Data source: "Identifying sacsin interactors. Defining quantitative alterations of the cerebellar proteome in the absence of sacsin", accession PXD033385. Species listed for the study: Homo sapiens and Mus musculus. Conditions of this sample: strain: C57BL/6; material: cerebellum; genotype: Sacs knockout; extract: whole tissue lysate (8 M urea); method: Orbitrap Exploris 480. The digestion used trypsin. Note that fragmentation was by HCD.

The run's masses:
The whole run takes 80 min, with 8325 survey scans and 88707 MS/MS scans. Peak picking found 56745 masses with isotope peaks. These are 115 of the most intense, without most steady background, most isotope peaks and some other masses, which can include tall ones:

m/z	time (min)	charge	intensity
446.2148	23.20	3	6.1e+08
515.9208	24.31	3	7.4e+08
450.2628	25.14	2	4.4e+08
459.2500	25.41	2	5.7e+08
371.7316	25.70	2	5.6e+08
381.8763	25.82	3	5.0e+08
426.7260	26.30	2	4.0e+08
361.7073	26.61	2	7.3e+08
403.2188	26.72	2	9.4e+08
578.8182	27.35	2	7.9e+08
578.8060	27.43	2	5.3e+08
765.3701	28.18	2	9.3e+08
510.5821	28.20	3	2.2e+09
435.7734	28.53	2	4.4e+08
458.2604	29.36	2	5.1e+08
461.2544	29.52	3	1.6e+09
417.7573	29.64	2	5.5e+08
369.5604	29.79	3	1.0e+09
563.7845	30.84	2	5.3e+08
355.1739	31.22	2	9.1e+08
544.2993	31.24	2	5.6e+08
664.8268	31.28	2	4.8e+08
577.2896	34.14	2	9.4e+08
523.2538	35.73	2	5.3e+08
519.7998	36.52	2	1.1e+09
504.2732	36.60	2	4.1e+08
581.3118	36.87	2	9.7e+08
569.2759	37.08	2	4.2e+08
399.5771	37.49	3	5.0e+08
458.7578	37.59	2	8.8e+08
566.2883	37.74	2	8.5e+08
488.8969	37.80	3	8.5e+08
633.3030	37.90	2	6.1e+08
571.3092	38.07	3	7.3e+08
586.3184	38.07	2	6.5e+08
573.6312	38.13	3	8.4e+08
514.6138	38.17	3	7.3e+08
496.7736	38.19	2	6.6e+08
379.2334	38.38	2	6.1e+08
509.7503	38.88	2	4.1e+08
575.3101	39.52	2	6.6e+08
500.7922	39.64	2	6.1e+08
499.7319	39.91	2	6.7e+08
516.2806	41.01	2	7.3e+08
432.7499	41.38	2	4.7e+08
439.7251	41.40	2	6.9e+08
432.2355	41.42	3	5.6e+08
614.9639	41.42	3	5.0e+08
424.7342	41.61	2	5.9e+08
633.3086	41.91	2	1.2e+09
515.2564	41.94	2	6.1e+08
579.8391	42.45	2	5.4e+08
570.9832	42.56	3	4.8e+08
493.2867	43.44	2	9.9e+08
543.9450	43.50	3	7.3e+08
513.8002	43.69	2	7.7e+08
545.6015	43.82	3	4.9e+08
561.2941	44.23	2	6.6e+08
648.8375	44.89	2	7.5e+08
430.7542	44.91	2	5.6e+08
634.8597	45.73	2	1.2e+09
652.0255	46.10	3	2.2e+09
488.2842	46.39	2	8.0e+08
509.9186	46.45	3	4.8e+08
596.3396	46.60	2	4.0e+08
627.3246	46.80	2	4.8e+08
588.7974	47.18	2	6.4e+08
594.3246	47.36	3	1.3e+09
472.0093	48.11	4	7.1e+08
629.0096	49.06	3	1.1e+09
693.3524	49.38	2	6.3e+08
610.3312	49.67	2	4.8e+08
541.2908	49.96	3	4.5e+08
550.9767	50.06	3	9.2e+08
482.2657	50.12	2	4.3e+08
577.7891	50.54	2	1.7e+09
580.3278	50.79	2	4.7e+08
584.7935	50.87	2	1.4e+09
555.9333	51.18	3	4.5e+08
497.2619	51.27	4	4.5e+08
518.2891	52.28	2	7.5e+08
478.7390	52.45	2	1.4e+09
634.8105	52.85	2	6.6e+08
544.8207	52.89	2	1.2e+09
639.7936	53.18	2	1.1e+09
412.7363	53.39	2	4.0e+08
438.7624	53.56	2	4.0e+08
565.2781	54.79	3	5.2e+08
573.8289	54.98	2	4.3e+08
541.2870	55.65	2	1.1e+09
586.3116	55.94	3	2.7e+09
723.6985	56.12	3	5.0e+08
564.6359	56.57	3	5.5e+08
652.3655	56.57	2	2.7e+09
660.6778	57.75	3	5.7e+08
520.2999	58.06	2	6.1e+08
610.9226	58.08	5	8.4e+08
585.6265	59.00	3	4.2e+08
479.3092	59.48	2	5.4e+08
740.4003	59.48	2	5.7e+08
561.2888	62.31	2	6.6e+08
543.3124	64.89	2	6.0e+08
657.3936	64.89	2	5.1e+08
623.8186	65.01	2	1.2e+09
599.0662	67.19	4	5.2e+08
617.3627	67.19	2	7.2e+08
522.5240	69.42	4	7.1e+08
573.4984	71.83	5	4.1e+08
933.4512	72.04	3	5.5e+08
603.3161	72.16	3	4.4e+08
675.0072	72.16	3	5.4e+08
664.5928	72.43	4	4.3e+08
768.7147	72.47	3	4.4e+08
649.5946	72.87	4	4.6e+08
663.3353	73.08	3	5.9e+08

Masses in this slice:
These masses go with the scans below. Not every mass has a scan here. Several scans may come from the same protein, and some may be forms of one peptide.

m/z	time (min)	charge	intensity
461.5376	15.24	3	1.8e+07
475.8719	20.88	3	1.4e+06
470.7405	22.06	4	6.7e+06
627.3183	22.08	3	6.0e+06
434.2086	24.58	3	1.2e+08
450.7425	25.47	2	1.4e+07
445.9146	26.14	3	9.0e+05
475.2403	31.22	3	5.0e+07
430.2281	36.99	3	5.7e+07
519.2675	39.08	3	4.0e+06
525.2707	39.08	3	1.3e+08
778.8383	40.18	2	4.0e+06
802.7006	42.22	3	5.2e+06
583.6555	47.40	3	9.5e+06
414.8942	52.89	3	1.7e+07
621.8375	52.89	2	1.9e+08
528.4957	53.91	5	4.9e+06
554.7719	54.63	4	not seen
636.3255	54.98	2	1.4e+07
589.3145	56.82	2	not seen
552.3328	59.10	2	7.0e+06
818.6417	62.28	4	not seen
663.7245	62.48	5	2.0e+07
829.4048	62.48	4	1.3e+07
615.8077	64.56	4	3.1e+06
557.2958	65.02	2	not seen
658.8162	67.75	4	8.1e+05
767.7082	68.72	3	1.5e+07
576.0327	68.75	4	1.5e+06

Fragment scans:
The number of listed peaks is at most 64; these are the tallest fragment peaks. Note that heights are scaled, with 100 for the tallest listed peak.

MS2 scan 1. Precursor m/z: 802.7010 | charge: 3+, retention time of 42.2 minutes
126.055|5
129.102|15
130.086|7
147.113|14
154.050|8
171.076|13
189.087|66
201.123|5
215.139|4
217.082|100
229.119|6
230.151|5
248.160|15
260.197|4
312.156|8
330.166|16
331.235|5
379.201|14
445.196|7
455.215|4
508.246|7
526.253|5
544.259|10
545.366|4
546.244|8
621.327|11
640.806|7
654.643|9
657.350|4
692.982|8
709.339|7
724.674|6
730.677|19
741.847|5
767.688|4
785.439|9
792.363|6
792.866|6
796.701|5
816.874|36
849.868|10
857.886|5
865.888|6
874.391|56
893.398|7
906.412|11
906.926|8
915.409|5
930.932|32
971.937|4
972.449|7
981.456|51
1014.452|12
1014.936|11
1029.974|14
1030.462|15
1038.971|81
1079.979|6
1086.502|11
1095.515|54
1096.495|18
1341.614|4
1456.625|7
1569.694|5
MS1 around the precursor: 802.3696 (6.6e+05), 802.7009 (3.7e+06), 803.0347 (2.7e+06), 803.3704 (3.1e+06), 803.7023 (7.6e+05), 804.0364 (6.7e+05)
Putative peptide: SELDTIDSQHRMQEDIEMTK 0.99
Assigned peaks: 129.102: y(1)-H2O | 130.086: y(1)-NH3 | 147.113: y(1) | 189.087: a(2) | 201.123: int LD-CO | 215.139: int TI | 217.082: b(2) | 229.119: int LD | 230.151: y(2)-H2O | 248.160: y(2) | 312.156: b(3)-H2O | 330.166: b(3) | 379.201: y(3) | 445.196: b(4) | 508.246: y(4) | 546.244: b(5) | 621.327: y(5) | 640.806: y(10)++ | 692.982: y(17)+++ | 709.339: y(11)++ | 730.677: y(18)+++ | 796.701: precursor-H2O+++ | 816.874: y(13)++ | 865.888: y(14)-NH3++ | 874.391: y(14)++ | 893.398: b(15)++ | 930.932: y(15)++ | 972.449: y(16)-H2O++ | 981.456: y(16)++ | 1014.452: b(17)++ | 1029.974: y(17)-H2O++ | 1030.462: y(17)-NH3++ | 1038.971: y(17)++ | 1079.979: b(18)++ | 1086.502: y(18)-H2O++ | 1095.515: y(18)++

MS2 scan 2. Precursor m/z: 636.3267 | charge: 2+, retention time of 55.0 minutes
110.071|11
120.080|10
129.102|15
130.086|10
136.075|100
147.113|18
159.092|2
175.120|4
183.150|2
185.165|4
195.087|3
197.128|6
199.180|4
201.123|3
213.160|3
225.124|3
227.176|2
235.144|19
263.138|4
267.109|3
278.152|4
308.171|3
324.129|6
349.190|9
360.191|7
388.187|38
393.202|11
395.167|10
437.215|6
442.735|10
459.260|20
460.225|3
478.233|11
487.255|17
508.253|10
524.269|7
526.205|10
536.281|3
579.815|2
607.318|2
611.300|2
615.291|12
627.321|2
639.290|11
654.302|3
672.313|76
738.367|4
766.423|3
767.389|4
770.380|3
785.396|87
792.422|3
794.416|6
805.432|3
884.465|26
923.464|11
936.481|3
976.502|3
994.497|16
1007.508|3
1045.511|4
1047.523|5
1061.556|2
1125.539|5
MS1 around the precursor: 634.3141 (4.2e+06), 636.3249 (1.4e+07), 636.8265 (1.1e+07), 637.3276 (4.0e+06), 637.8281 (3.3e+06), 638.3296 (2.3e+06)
Putative peptide: [Gln->pyro-Glu]-QLYVLGHEAMK 0.99
Assigned peaks: 110.071: imm. H | 129.102: y(1)-H2O | 130.086: y(1)-NH3 | 136.075: imm. Y | 147.113: y(1) | 185.165: int VL-CO | 195.087: int GH | 197.128: a(2) | 213.160: int VL | 225.124: b(2) | 235.144: int YV-CO | 263.138: int YV | 267.109: int HE | 278.152: y(2) | 308.171: int LGH | 324.129: int GHE | 349.190: y(3) | 360.191: a(3) | 388.187: b(3) | 393.202: y(7)++ | 395.167: int GHEA | 437.215: int LGHE | 442.735: y(8)++ | 459.260: a(4) | 460.225: y(4)-H2O | 478.233: y(4) | 487.255: b(4) | 524.269: y(9)++ | 615.291: y(5) | 627.321: precursor-H2O++ | 654.302: y(6)-H2O | 672.313: y(6) | 766.423: a(7) | 767.389: y(7)-H2O | 785.396: y(7) | 794.416: b(7) | 884.465: y(8) | 923.464: b(8) | 994.497: b(9) | 1047.523: y(9) | 1125.539: b(10)

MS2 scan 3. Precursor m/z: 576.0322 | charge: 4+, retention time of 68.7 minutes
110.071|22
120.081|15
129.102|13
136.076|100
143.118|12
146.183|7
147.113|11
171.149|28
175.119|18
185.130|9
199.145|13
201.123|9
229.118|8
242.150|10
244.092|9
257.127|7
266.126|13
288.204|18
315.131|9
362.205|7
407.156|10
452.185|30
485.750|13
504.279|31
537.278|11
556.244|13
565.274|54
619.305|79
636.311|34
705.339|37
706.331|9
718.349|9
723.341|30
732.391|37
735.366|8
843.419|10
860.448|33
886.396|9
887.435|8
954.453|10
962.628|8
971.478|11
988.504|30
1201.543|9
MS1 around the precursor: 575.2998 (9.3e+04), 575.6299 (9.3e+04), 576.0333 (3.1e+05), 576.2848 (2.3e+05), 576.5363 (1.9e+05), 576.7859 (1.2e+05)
Putative peptide: HQADIASYQDAIQQLDSELR 0.99
Assigned peaks: 110.071: imm. H | 136.076: imm. Y | 175.119: y(1) | 185.130: int IA | 201.123: int DI-CO | 229.118: int DI | 242.150: int IQ | 244.092: int QD | 257.127: int QQ | 266.126: b(2) | 288.204: y(2) | 315.131: int QAD | 407.156: int YQD | 452.185: b(4) | 485.750: y(8)-H2O++ | 504.279: y(4) | 537.278: a(5) | 556.244: b(10)-H2O++ | 565.274: b(5) | 619.305: y(5) | 636.311: b(6) | 705.339: b(7)-H2O | 723.341: b(7) | 732.391: y(6) | 843.419: y(7)-NH3 | 860.448: y(7) | 971.478: y(8)-NH3 | 988.504: y(8)

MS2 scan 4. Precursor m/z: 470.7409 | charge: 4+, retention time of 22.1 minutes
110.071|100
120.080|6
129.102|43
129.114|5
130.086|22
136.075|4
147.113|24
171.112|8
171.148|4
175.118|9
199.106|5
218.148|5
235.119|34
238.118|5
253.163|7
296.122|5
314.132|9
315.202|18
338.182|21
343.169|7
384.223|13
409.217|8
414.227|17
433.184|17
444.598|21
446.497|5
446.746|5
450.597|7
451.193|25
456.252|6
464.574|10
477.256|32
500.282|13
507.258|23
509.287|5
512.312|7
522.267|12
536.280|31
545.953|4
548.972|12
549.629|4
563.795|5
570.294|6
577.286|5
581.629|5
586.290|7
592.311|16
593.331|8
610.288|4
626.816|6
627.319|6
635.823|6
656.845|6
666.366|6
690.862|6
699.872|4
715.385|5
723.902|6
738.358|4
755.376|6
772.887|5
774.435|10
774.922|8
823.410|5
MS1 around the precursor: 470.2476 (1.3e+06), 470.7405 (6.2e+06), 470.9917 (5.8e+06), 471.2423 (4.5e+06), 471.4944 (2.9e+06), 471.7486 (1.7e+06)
Putative peptide: HPTDIRPPEQVKS[Phospho]PAK 0.98
Assigned peaks: 110.071: imm. H | 129.102: y(1)-H2O | 129.114: imm. R | 130.086: y(1)-NH3 | 147.113: y(1) | 171.112: int PT-CO | 199.106: int PT | 218.148: y(2) | 235.119: b(2) | 296.122: int PTD-H2O | 314.132: int PTD | 315.202: y(3) | 384.223: y(4)-H3PO4 | 409.217: b(7)++ | 433.184: b(4)-H2O | 451.193: b(4) | 477.256: y(12)+++ | 512.312: y(5)-H3PO4 | 522.267: b(9)++ | 577.286: b(10)-H2O++ | 581.629: y(15)+++ | 586.290: b(10)++ | 610.288: y(5) | 626.816: b(11)-H2O++ | 627.319: b(11)-NH3++ | 635.823: b(11)++ | 690.862: b(12)-H2O++ | 699.872: b(12)++ | 715.385: y(12)++ | 723.902: y(13)-H3PO4++ | 772.887: y(13)++ | 774.435: y(14)-H3PO4++ | 823.410: y(14)++

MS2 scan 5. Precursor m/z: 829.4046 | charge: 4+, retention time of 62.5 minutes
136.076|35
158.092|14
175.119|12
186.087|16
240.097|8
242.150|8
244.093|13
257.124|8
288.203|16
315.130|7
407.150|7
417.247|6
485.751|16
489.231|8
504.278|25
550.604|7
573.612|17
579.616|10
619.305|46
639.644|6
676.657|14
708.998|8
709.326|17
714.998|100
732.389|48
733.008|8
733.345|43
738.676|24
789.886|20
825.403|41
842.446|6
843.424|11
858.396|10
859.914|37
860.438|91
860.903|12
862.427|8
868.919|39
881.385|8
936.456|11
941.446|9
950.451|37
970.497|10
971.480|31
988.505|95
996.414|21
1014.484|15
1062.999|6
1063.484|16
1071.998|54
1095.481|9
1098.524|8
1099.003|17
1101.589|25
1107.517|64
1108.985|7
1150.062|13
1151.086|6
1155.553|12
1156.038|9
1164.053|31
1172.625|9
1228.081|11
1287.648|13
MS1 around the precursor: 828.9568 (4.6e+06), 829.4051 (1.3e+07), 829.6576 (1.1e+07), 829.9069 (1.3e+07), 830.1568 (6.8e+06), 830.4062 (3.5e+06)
Compared with scan 3, the neutral mass is about 1013.49 Da heavier. Shared peaks include that scan's y(1), y(2), y(4), y(5), y(6) and y(8).
Putative peptide: QRSELEDRHQADIASYQDAIQQLDSELR 0.98
Assigned peaks: 136.076: imm. Y | 158.092: y(1)-NH3 | 175.119: y(1) | 242.150: int IQ | 244.093: int QD | 257.124: int QQ | 288.203: y(2) | 315.130: int QAD | 417.247: y(3) | 485.751: y(8)-H2O++ | 489.231: b(12)+++ | 504.278: y(4) | 550.604: b(14)+++ | 579.616: b(15)+++ | 619.305: y(5) | 676.657: b(17)+++ | 714.998: b(18)+++ | 732.389: y(6) | 733.345: b(12)++ | 738.676: b(19)+++ | 789.886: b(13)++ | 825.403: b(14)++ | 843.424: y(7)-NH3 | 858.396: b(7) | 859.914: b(15)-H2O++ | 868.919: b(15)++ | 941.446: b(16)-H2O++ | 950.451: b(16)++ | 970.497: y(8)-H2O | 971.480: y(8)-NH3 | 988.505: y(8) | 1063.484: b(18)-NH3++ | 1071.998: b(18)++ | 1099.003: b(19)-NH3++ | 1101.589: y(9) | 1107.517: b(19)++ | 1164.053: b(20)++ | 1172.625: y(10) | 1228.081: b(21)++ | 1287.648: y(11)

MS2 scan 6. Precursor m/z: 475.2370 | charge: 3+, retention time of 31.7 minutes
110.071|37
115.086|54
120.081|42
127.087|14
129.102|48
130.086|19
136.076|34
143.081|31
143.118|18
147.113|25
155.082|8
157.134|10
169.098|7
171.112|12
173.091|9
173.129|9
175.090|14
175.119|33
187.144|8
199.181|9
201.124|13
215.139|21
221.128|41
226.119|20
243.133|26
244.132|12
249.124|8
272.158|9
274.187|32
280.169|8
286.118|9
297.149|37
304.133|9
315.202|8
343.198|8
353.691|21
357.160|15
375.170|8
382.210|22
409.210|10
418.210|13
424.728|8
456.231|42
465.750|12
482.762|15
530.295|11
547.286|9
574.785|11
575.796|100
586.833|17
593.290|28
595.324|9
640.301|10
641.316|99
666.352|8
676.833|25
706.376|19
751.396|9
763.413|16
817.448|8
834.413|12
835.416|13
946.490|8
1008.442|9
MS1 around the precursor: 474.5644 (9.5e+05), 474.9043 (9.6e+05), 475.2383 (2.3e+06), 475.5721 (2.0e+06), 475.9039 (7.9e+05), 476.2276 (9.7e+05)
Putative peptide: AAMGELYEREVR 0.99
Assigned peaks: 115.086: a(2) | 136.076: imm. Y | 143.081: b(2) | 175.119: y(1) | 274.187: y(2) | 280.169: y(4)++ | 482.762: y(7)++ | 547.286: y(8)++ | 575.796: y(9)++ | 641.316: y(10)++ | 676.833: y(11)++ | 834.413: y(6)-NH3 | 835.416: y(6)-NH3 isotope

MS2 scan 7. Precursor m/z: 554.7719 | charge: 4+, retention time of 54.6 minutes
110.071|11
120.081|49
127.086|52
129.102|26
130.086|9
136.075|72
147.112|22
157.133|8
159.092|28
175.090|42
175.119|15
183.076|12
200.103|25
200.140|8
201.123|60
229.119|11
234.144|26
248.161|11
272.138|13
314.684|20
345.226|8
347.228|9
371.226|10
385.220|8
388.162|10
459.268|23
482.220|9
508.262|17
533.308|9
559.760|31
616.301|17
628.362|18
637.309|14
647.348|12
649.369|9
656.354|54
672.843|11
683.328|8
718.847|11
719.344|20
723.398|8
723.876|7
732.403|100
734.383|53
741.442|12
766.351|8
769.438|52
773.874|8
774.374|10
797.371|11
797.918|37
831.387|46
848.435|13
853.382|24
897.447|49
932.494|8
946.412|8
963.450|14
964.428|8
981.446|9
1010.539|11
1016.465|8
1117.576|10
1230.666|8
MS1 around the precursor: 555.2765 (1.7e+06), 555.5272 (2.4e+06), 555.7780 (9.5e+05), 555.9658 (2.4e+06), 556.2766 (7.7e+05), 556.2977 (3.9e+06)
Putative peptide: AQLEGHAVQSTLQSEEWFR 0.90
Assigned peaks: 110.071: imm. H | 120.081: imm. F | 159.092: imm. W | 175.119: y(1) | 183.076: b(2)-NH3 | 200.103: b(2) | 482.220: b(5)-NH3 | 508.262: y(3) | 637.309: y(4) | 766.351: y(5) | 853.382: y(6) | 981.446: y(7)

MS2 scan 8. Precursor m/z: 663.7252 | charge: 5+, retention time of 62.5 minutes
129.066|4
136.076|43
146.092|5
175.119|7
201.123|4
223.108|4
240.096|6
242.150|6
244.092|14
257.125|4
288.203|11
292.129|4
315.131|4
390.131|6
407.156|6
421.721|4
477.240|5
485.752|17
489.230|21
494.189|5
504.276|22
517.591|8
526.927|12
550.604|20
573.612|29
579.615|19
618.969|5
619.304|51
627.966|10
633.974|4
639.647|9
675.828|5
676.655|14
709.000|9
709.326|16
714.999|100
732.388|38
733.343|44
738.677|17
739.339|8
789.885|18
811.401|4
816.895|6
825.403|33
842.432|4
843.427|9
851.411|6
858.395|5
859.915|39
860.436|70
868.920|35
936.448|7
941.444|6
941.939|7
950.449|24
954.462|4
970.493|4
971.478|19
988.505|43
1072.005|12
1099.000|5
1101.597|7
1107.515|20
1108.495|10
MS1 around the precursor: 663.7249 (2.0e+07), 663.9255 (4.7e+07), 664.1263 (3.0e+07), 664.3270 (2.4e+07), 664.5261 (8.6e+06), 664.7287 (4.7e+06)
Same neutral mass as scan 5, at another charge and at about the same time. Shared peaks include that scan's b(19)+++, y(1), y(2), y(4), y(5), y(6), y(8) and y(9).
Putative peptide: QRSELEDRHQADIASYQDAIQQLDSELR 0.99
Assigned peaks: 136.076: imm. Y | 175.119: y(1) | 242.150: int IQ | 244.092: int QD | 257.125: int QQ | 288.203: y(2) | 292.129: int YQ | 315.131: int QAD | 407.156: int YQD | 421.721: y(7)-H2O++ | 485.752: y(8)-H2O++ | 489.230: b(12)+++ | 494.189: int SYQD | 504.276: y(4) | 526.927: b(13)+++ | 550.604: b(14)+++ | 579.615: b(15)+++ | 619.304: y(5) | 633.974: b(16)+++ | 675.828: b(11)++ | 676.655: b(17)+++ | 714.999: b(18)+++ | 732.388: y(6) | 733.343: b(12)++ | 738.677: b(19)+++ | 789.885: b(13)++ | 816.895: b(14)-NH3++ | 825.403: b(14)++ | 842.432: y(7)-H2O | 843.427: y(7)-NH3 | 858.395: b(7) | 859.915: b(15)-H2O++ | 868.920: b(15)++ | 941.444: b(16)-H2O++ | 941.939: b(16)-NH3++ | 950.449: b(16)++ | 970.493: y(8)-H2O | 971.478: y(8)-NH3 | 988.505: y(8) | 1099.000: b(19)-NH3++ | 1101.597: y(9) | 1107.515: b(19)++

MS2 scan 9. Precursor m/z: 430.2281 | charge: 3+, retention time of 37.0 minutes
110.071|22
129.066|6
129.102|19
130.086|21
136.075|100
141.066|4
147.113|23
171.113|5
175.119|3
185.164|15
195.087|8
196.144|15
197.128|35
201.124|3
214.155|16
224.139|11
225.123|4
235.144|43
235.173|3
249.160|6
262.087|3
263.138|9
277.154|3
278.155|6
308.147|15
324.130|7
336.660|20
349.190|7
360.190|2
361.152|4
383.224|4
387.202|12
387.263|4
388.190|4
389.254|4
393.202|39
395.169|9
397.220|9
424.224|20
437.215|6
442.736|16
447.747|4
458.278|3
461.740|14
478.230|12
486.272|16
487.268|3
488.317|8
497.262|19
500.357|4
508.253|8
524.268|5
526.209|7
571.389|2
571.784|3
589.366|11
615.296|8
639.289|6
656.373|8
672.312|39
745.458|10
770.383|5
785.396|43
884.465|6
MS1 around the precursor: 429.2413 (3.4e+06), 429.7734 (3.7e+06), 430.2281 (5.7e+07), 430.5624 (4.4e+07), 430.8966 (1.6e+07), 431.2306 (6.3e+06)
Compared with scan 2, this peptide measures about 17.02 Da heavier. Recurring here: scan 2's y(4), y(5), y(6), y(7), y(7)++, y(8), y(8)++ and y(9)++.
Putative peptide: QLYVLGHEAMK 0.99
Assigned peaks: 110.071: imm. H | 129.102: y(1)-H2O | 130.086: y(1)-NH3 | 136.075: imm. Y | 147.113: y(1) | 171.113: int LG | 195.087: int GH | 214.155: a(2) | 224.139: b(2)-H2O | 225.123: b(2)-NH3 | 235.144: int YV-CO | 249.160: int LY-CO | 263.138: int YV | 277.154: int LY | 278.155: y(2) | 308.147: y(5)++ | 324.130: int GHE | 336.660: y(6)++ | 349.190: y(3) | 387.202: b(3)-H2O | 388.190: b(3)-NH3 | 393.202: y(7)++ | 395.169: int GHEA | 397.220: b(7)-H2O++ | 424.224: precursor-H2O+++ | 437.215: int LGHE | 442.736: y(8)++ | 461.740: b(8)-H2O++ | 478.230: y(4) | 486.272: b(4)-H2O | 497.262: b(9)-H2O++ | 524.268: y(9)++ | 571.784: b(10)++ | 615.296: y(5) | 656.373: b(6)-H2O | 672.312: y(6) | 785.396: y(7) | 884.465: y(8)

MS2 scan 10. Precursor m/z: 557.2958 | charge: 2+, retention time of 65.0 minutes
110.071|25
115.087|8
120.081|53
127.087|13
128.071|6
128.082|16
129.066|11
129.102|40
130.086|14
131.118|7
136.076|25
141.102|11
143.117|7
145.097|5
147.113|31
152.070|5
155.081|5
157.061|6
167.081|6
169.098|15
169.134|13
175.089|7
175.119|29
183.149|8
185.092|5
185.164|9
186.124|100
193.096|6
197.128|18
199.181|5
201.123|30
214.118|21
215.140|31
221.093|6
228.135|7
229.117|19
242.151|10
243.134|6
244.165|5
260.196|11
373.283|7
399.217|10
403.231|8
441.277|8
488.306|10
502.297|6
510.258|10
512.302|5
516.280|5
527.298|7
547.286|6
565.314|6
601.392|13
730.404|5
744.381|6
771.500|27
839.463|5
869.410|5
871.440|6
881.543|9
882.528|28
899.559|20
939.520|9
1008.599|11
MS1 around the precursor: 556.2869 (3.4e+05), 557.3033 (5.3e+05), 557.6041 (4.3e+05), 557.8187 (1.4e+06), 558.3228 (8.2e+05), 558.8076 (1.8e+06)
Putative peptide: unassigned
A peptide near this m/z would explain some peaks: NVQGIIDILK (2+, m/z 556.84): 147.113: y(1) | 214.118: b(2) | 260.196: y(2) | 373.283: y(3) | 488.306: y(4) | 601.392: y(5) | 771.500: y(7) | 899.559: y(8)

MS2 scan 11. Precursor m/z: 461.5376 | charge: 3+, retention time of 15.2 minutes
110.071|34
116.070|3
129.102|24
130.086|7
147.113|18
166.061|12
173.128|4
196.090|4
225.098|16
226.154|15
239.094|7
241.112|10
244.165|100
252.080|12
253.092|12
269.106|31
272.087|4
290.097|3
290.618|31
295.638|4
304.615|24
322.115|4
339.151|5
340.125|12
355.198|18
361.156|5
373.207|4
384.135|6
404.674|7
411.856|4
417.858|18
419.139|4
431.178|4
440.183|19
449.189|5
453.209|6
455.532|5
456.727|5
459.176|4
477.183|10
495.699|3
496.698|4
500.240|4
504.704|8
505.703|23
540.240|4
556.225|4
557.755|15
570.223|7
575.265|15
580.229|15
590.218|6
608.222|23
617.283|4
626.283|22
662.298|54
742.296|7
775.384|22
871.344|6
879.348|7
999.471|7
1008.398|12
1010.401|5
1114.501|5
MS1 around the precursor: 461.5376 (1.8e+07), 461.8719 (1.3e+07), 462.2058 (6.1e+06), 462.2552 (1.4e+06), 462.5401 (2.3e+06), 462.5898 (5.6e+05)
Putative peptide: MHDSHLSSDEPK 0.99
Assigned peaks: 110.071: imm. H | 129.102: y(1)-H2O | 130.086: y(1)-NH3 | 147.113: y(1) | 225.098: int SH | 226.154: y(2)-H2O | 241.112: a(2) | 244.165: y(2) | 253.092: int HD | 269.106: b(2) | 272.087: int SSD-H2O | 290.097: int SSD | 304.615: b(5)++ | 322.115: int HDS-H2O | 340.125: int HDS | 355.198: y(3)-H2O | 361.156: b(6)++ | 373.207: y(3) | 384.135: b(3) | 404.674: b(7)++ | 417.858: y(11)+++ | 419.139: int SSDE | 453.209: int DSHL | 455.532: precursor-H2O+++ | 456.727: y(8)++ | 477.183: int HDSH | 496.698: b(9)-H2O++ | 500.240: y(9)++ | 505.703: b(9)++ | 557.755: y(10)++ | 570.223: b(10)++ | 575.265: y(5) | 580.229: a(5) | 590.218: b(5)-H2O | 608.222: b(5) | 617.283: y(11)-H2O++ | 626.283: y(11)++ | 662.298: y(6) | 775.384: y(7) | 999.471: y(9) | 1010.401: b(9) | 1114.501: y(10)

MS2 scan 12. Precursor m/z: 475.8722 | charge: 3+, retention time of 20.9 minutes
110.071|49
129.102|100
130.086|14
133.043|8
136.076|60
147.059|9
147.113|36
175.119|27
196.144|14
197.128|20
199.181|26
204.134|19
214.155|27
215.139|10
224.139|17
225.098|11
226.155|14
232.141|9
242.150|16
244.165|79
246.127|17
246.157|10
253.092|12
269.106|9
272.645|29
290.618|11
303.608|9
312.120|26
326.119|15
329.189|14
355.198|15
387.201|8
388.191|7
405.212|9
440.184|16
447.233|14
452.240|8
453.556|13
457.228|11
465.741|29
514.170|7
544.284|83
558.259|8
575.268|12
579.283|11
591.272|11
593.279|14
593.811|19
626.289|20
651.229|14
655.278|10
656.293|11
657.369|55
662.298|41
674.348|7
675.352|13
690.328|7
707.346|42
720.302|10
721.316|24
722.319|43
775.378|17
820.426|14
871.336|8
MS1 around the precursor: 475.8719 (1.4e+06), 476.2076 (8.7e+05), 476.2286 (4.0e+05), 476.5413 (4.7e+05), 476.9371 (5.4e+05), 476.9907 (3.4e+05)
Relative to scan 11, this peptide measures about 43.00 Da heavier. Recurring here: scan 11's y(1), y(2), y(5), y(6), y(7) and y(11)++. Shifted by that mass, divided by the ion's charge: that scan's b(5) to 651.229, b(5)++ to 326.119.
Putative peptide: [Carbamyl]-MHDSHLSSDEPK 0.80
Assigned peaks: 110.071: imm. H | 129.102: y(1)-H2O | 130.086: y(1)-NH3 | 147.059: a(1) | 147.113: y(1) | 226.155: y(2)-H2O | 244.165: y(2) | 326.119: b(5)++ | 355.198: y(3)-H2O | 388.191: y(7)++ | 514.170: b(4) | 575.268: y(5) | 626.289: y(11)++ | 651.229: b(5) | 662.298: y(6) | 775.378: y(7)

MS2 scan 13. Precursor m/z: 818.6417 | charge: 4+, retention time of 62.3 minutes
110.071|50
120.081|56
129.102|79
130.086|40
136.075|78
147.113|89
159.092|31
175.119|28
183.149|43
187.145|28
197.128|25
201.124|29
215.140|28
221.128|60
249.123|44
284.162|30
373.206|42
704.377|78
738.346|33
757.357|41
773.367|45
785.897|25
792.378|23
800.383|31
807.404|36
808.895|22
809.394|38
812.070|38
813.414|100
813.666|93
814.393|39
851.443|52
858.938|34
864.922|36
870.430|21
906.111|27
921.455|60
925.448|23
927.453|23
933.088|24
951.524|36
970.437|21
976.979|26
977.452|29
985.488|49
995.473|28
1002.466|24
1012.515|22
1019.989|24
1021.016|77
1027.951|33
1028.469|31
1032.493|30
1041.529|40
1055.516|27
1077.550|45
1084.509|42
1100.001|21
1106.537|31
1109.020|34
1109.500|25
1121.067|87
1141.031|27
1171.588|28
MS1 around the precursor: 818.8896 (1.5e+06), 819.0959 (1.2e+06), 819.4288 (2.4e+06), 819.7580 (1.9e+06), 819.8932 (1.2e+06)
Putative peptide: no peptide assigned

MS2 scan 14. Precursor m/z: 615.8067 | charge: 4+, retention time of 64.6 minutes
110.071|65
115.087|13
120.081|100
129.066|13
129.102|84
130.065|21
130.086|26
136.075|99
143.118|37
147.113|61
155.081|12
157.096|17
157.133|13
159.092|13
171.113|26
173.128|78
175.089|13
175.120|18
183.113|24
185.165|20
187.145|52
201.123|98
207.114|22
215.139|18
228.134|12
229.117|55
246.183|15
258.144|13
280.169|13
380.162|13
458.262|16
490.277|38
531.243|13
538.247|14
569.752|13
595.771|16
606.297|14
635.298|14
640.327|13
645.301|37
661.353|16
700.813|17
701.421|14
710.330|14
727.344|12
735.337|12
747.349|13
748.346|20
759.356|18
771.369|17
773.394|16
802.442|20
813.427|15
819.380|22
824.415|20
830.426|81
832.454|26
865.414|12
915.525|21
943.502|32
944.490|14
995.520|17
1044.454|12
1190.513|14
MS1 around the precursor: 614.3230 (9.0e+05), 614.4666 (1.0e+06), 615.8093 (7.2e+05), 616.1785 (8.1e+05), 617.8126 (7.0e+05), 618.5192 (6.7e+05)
Putative peptide: KKDEESLIPETIDDLMTPEEK 0.60
Assigned peaks: 129.102: b(2)++ | 130.086: y(1)-NH3 | 147.113: y(1) | 258.144: y(2)-H2O | 759.356: y(13)++ | 830.426: b(7) | 943.502: b(8)

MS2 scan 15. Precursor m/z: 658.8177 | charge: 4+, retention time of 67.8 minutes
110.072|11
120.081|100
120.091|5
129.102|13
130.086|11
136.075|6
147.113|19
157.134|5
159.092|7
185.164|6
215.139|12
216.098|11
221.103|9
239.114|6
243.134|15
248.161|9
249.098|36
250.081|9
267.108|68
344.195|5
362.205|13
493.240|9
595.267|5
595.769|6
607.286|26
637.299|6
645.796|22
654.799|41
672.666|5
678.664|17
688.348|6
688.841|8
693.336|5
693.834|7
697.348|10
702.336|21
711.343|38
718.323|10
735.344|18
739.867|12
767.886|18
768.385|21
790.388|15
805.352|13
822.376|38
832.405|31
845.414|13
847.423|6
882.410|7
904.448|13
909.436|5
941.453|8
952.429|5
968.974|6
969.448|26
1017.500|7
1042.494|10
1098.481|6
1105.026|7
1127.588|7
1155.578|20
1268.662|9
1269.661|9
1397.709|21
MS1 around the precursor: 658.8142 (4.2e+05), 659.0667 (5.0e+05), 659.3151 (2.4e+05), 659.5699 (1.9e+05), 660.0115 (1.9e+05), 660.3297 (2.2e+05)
Putative peptide: EHPDAWTRVDTILEFSQNMNTK 0.99
Assigned peaks: 110.072: imm. H | 120.081: imm. F | 129.102: y(1)-H2O | 130.086: y(1)-NH3 | 147.113: y(1) | 159.092: imm. W | 215.139: int TI | 216.098: int SQ | 239.114: a(2) | 243.134: int LE | 248.161: y(2) | 249.098: b(2)-H2O | 267.108: b(2) | 344.195: y(3)-H2O | 362.205: y(3) | 493.240: y(4) | 595.267: b(10)-H2O++ | 595.769: b(10)-NH3++ | 607.286: y(5) | 645.796: b(11)-H2O++ | 654.799: b(11)++ | 702.336: b(12)-H2O++ | 711.343: b(12)++ | 718.323: y(6)-NH3 | 735.344: y(6) | 767.886: b(13)++ | 768.385: b(13)++ isotope | 805.352: y(7)-NH3 | 822.376: y(7) | 832.405: b(14)++ | 952.429: y(8)-NH3 | 969.448: y(8) | 1098.481: y(9)

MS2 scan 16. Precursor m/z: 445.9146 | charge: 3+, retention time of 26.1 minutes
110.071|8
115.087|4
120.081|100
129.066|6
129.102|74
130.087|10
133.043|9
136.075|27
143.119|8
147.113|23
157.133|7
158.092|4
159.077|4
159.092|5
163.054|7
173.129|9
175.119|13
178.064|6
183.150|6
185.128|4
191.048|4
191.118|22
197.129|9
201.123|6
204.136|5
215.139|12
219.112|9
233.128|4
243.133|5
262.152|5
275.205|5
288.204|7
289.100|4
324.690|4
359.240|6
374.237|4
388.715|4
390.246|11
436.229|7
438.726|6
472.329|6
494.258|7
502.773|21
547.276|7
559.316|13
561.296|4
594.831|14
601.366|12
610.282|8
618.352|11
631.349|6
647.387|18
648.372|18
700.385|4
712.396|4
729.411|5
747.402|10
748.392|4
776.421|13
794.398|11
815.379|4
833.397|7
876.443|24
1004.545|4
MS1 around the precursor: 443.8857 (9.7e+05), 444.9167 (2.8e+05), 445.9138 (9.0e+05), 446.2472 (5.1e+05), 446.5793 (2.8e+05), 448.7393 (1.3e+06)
Putative peptide: FALKEEDISRK 0.99
Assigned peaks: 120.081: imm. F | 129.102: y(1)-H2O | 130.087: y(1)-NH3 | 147.113: y(1) | 157.133: int AL-CO | 173.129: int IS-CO | 185.128: int AL | 191.118: a(2) | 201.123: int IS | 219.112: b(2) | 390.246: y(3) | 438.726: y(7)++ | 494.258: y(8)-NH3++ | 502.773: y(8)++ | 559.316: y(9)++ | 594.831: y(10)++ | 618.352: y(5) | 747.402: y(6) | 833.397: b(7) | 876.443: y(7) | 1004.545: y(8)

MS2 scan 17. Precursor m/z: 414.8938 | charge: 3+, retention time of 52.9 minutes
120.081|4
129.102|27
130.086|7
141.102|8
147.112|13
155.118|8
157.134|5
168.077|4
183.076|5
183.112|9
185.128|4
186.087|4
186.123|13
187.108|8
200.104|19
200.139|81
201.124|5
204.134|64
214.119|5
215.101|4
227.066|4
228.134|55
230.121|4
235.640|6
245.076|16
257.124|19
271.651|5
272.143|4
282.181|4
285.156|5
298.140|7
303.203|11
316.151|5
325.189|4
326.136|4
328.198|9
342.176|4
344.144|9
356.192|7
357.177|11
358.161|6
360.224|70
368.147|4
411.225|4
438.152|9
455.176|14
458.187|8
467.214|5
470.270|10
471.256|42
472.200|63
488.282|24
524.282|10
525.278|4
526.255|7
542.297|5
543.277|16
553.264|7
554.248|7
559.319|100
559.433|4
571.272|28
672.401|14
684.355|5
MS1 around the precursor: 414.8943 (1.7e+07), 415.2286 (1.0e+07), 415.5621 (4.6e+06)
Putative peptide: NIEDVIAQGVGK 0.99
Assigned peaks: 129.102: y(1)-H2O | 130.086: y(1)-NH3 | 147.112: y(1) | 157.134: int IA-CO | 185.128: int IA | 186.087: int QG | 186.123: y(2)-H2O | 187.108: y(2)-NH3 | 200.104: int AQ | 200.139: a(2) | 204.134: y(2) | 214.119: int GVG | 215.101: int DV | 227.066: int ED-H2O | 228.134: b(2) | 245.076: int ED | 257.124: int AQG | 271.651: y(6)-NH3++ | 285.156: int QGV | 303.203: y(3) | 326.136: int EDV-H2O | 342.176: int QGVG | 344.144: int EDV | 356.192: int AQGV | 357.177: b(3) | 358.161: int IED | 360.224: y(4) | 455.176: b(4)-NH3 | 471.256: y(5)-NH3 | 472.200: b(4) | 488.282: y(5) | 542.297: y(6)-NH3 | 543.277: a(5) | 553.264: b(5)-H2O | 554.248: b(5)-NH3 | 559.319: y(6) | 571.272: b(5) | 672.401: y(7) | 684.355: b(6)

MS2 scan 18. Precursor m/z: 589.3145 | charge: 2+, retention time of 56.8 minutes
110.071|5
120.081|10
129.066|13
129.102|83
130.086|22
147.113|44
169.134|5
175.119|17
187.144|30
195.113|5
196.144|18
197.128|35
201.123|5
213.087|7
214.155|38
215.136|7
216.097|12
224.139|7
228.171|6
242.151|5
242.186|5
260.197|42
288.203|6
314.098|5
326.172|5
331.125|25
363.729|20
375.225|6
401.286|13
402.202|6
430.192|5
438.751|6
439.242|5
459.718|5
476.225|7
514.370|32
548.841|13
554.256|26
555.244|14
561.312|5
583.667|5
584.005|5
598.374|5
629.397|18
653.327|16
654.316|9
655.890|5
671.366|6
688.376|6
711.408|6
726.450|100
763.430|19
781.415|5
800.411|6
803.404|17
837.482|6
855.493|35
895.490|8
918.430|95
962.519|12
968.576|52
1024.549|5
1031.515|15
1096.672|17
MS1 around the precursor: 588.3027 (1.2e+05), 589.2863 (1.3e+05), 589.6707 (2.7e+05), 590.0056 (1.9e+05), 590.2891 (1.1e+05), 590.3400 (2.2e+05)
Putative peptide: FGRDLVDDLK 0.99
Assigned peaks: 120.081: imm. F | 129.102: y(1)-H2O | 130.086: y(1)-NH3 | 147.113: y(1) | 242.186: y(2)-H2O | 260.197: y(2) | 375.225: y(3) | 402.202: b(7)++ | 459.718: b(8)++ | 476.225: b(4) | 688.376: b(6) | 803.404: b(7) | 918.430: b(8) | 1031.515: b(9)

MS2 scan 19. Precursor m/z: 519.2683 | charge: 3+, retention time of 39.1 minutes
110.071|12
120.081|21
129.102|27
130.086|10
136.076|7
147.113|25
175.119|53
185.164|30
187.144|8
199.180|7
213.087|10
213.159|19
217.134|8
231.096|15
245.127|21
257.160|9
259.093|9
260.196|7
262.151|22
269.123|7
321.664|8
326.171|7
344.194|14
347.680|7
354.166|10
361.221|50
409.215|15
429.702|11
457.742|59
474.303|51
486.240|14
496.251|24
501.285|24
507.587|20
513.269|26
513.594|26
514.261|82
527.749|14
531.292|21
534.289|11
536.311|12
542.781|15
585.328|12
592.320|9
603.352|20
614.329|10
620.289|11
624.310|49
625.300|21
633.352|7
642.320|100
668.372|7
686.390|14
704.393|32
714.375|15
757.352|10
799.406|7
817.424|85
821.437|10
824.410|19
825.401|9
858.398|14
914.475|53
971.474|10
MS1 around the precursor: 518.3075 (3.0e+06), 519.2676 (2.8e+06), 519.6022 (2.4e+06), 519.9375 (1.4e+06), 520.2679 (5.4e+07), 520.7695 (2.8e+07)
Putative peptide: unassigned

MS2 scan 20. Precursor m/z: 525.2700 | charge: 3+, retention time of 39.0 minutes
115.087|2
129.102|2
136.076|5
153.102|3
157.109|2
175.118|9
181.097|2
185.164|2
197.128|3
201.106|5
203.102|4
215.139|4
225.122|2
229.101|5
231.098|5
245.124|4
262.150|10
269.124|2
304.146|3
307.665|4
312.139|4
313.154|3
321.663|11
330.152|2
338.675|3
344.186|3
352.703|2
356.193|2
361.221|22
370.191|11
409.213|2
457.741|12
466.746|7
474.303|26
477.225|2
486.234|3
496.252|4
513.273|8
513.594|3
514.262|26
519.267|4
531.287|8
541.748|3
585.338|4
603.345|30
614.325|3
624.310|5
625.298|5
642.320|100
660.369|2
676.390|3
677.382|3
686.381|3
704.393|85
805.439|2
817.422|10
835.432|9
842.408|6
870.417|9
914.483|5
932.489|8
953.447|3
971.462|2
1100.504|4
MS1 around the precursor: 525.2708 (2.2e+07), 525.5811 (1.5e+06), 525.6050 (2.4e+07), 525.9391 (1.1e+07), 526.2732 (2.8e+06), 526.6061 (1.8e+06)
Putative peptide: ERLDQPMTEIVSR 0.99
Assigned peaks: 157.109: y(1)-H2O | 175.118: y(1) | 201.106: int PM-CO | 203.102: int TE-CO | 229.101: int PM | 231.098: int TE | 245.124: y(2)-NH3 | 262.150: y(2) | 269.124: b(2)-NH3 | 313.154: b(5)-NH3++ | 321.663: b(5)++ | 344.186: y(6)-NH3++ | 352.703: y(6)++ | 361.221: y(3) | 370.191: b(6)++ | 409.213: y(7)-H2O++ | 457.741: y(8)-H2O++ | 466.746: y(8)++ | 474.303: y(4) | 477.225: b(8)-H2O++ | 486.234: b(8)++ | 496.252: b(4)-H2O | 514.262: b(4) | 519.267: precursor-H2O+++ | 541.748: b(9)-H2O++ | 585.338: y(5)-H2O | 603.345: y(5) | 614.325: a(5) | 624.310: b(5)-H2O | 625.298: b(5)-NH3 | 642.320: b(5) | 686.381: y(6)-H2O | 704.393: y(6) | 817.422: y(7)-H2O | 835.432: y(7) | 870.417: b(7) | 914.483: y(8)-H2O | 932.489: y(8) | 953.447: b(8)-H2O | 971.462: b(8) | 1100.504: b(9)

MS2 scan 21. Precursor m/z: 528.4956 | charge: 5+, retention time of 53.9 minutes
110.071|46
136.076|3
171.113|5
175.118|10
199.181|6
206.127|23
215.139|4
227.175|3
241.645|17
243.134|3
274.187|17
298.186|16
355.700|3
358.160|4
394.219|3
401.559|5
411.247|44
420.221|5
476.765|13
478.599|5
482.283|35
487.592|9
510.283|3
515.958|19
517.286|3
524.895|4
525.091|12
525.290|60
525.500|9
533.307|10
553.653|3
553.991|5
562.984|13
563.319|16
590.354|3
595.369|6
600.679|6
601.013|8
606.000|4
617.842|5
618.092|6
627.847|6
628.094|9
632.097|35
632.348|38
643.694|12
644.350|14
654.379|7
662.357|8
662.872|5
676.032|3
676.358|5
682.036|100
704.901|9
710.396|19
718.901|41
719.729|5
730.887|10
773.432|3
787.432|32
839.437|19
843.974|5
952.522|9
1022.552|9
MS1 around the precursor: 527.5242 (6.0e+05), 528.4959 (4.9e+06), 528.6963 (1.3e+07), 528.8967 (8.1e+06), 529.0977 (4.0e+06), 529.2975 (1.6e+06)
Putative peptide: LGAAR[Methyl]GQLRLEQEHLLEDIAHVR 0.70 or LGAARGQLR[Methyl]LEQEHLLEDIAHVR 0.10
Assigned peaks, assuming the first: 110.071: imm. H | 171.113: b(2) | 175.118: y(1) | 199.181: int LL-CO | 206.127: y(3)++ | 215.139: int LE-CO | 227.175: int LL | 241.645: y(4)++ | 243.134: int LE | 274.187: y(2) | 298.186: y(5)++ | 355.700: y(6)++ | 358.160: int LED | 394.219: y(3)-NH3 | 401.559: y(10)+++ | 411.247: y(3) | 420.221: y(7)++ | 476.765: y(8)++ | 482.283: y(4) | 524.895: precursor-H2O^5 | 525.091: precursor-NH3^5 | 525.290: b(14)+++ | 533.307: y(9)++ | 562.984: b(15)+++ | 563.319: b(15)+++ isotope | 590.354: b(11)++ | 595.369: y(5) | 600.679: b(16)+++ | 601.013: b(16)+++ isotope | 643.694: b(17)+++ | 654.379: b(12)++ | 682.036: b(18)+++ | 710.396: y(6) | 718.901: b(13)++ | 719.729: b(19)+++ | 787.432: b(14)++ | 839.437: y(7) | 843.974: b(15)++ | 952.522: y(8) | 1022.552: b(18)++

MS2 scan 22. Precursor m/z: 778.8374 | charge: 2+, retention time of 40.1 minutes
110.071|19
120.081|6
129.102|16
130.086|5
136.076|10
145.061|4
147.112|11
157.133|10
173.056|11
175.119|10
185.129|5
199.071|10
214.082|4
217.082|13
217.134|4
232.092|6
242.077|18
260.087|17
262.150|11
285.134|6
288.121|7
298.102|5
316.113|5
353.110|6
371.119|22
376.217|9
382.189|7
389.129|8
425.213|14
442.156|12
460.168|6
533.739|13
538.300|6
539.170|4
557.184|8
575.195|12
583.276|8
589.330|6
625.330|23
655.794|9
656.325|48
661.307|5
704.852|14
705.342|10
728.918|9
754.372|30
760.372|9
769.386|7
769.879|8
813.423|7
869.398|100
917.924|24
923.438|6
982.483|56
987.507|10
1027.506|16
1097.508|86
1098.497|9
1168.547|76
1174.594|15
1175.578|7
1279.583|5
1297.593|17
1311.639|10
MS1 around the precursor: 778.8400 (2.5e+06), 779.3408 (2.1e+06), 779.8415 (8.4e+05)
Putative peptide: N[Deamidated]GSEADIDESLYSR 0.99
Assigned peaks: 136.076: imm. Y | 145.061: a(2) | 173.056: b(2) | 175.119: y(1) | 199.071: int SE-H2O | 217.082: int SE | 232.092: a(3) | 242.077: b(3)-H2O | 260.087: b(3) | 262.150: y(2) | 288.121: int SEA | 298.102: int EAD-H2O | 316.113: int EAD | 371.119: b(4)-H2O | 389.129: b(4) | 425.213: y(3) | 442.156: b(5)-H2O | 460.168: b(5) | 538.300: y(4) | 557.184: b(6)-H2O | 575.195: b(6) | 625.330: y(5) | 754.372: y(6) | 869.398: y(7) | 982.483: y(8) | 1097.508: y(9) | 1168.547: y(10) | 1279.583: y(11)-H2O | 1297.593: y(11)

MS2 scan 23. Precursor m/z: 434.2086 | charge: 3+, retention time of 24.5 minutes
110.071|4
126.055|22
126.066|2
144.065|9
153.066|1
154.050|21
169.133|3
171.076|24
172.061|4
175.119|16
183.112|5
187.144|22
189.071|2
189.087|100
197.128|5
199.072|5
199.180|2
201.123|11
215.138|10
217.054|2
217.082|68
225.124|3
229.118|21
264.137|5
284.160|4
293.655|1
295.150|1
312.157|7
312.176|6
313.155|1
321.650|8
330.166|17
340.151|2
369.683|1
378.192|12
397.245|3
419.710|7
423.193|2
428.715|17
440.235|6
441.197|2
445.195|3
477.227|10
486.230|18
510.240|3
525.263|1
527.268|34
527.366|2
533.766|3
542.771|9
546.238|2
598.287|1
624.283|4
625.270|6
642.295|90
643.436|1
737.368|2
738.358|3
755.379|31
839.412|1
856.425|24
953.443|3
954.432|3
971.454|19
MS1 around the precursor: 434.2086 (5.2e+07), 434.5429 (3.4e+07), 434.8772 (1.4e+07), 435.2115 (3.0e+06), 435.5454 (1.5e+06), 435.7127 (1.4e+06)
Relative to scan 1, this peptide measures about 1105.48 Da lighter. Recurring here: that scan's b(2), b(3), b(4) and b(5). Shifted by that mass, divided by the ion's charge: that scan's y(13)++ to 264.137 (y(4)++ here), y(14)++ to 321.650 (y(5)++ here), y(15)++ to 378.192 (y(6)++ here), y(16)++ to 428.715 (y(7)++ here), y(17)++ to 486.230 (y(8)++ here).
Putative peptide: SELDTIDSQHR 0.99
Assigned peaks: 110.071: imm. H | 175.119: y(1) | 187.144: int TI-CO | 189.087: a(2) | 197.128: int TI-H2O | 199.072: b(2)-H2O | 201.123: int LD-CO | 215.138: int TI | 217.082: b(2) | 229.118: int LD | 264.137: y(4)++ | 295.150: y(2)-NH3 | 312.157: b(3)-H2O | 312.176: y(2) | 321.650: y(5)++ | 330.166: b(3) | 369.683: y(6)-NH3++ | 378.192: y(6)++ | 419.710: y(7)-H2O++ | 428.715: y(7)++ | 440.235: y(3) | 445.195: b(4) | 477.227: y(8)-H2O++ | 486.230: y(8)++ | 510.240: y(4)-NH3 | 527.268: y(4) | 533.766: y(9)-H2O++ | 542.771: y(9)++ | 546.238: b(5) | 598.287: y(10)-H2O++ | 624.283: y(5)-H2O | 625.270: y(5)-NH3 | 642.295: y(5) | 737.368: y(6)-H2O | 738.358: y(6)-NH3 | 755.379: y(6) | 856.425: y(7) | 953.443: y(8)-H2O | 954.432: y(8)-NH3 | 971.454: y(8)

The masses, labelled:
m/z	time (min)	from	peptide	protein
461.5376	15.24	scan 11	MHDSHLSSDEPK	Slc1a2
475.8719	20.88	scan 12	[Carbamyl]-MHDSHLSSDEPK (uncertain)	Slc1a2, if the peptide is right
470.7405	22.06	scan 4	HPTDIRPPEQVKS[Phospho]PAK	Nefh
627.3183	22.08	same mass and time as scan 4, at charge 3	HPTDIRPPEQVKS[Phospho]PAK	Nefh
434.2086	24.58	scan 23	SELDTIDSQHR	Slc1a2
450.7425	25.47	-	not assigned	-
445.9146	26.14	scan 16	FALKEEDISRK	Mtfr1l
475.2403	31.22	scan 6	AAMGELYEREVR	Nefh
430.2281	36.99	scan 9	QLYVLGHEAMK	Uba1 (or a close relative)
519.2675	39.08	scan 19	not assigned	-
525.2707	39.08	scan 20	ERLDQPMTEIVSR	Uba1
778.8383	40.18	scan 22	N[Deamidated]GSEADIDESLYSR	Uba1
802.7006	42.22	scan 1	SELDTIDSQHRMQEDIEMTK	Slc1a2
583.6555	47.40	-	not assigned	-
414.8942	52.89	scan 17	NIEDVIAQGVGK	Rplp2
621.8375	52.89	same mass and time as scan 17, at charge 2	NIEDVIAQGVGK	Rplp2
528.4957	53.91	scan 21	LGAAR[Methyl]GQLRLEQEHLLEDIAHVR (uncertain)	Nefh, if the peptide is right
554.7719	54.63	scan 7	AQLEGHAVQSTLQSEEWFR	Nefh
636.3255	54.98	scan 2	[Gln->pyro-Glu]-QLYVLGHEAMK	Uba1 (or a close relative)
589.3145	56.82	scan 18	FGRDLVDDLK	Anxa5
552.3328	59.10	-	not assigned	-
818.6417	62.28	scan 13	not assigned	-
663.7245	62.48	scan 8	QRSELEDRHQADIASYQDAIQQLDSELR	Nefh
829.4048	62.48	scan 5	QRSELEDRHQADIASYQDAIQQLDSELR	Nefh
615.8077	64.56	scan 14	KKDEESLIPETIDDLMTPEEK (uncertain)	VPS13C, if the peptide is right
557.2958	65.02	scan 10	not assigned	-
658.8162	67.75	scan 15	EHPDAWTRVDTILEFSQNMNTK	Xpo1
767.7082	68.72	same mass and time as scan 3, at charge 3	HQADIASYQDAIQQLDSELR	Nefh
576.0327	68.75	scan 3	HQADIASYQDAIQQLDSELR	Nefh

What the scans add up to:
- Scans 1, 11 and 23: 3 peptides of Excitatory amino acid transporter 2 (Slc1a2, P43006). These scans cover residues 18-29 and 498-517 of its 572 residues. Scan 12 may belong here too.
- Scans 2, 9, 20 and 22: 3 peptides of Ubiquitin-like modifier-activating enzyme 1 (Uba1, Q02053). These scans cover residues 44-68 and 1009-1021 of its 1058 residues. 1 of the peptides could also come from a close relative.
- Scans 3, 4, 5, 6, 7 and 8: 5 peptides of Neurofilament heavy polypeptide (Nefh, P19246). These scans cover residues 138-149, 274-292, 343-370 and 847-862 of its 1090 residues. Scan 21 may belong here too.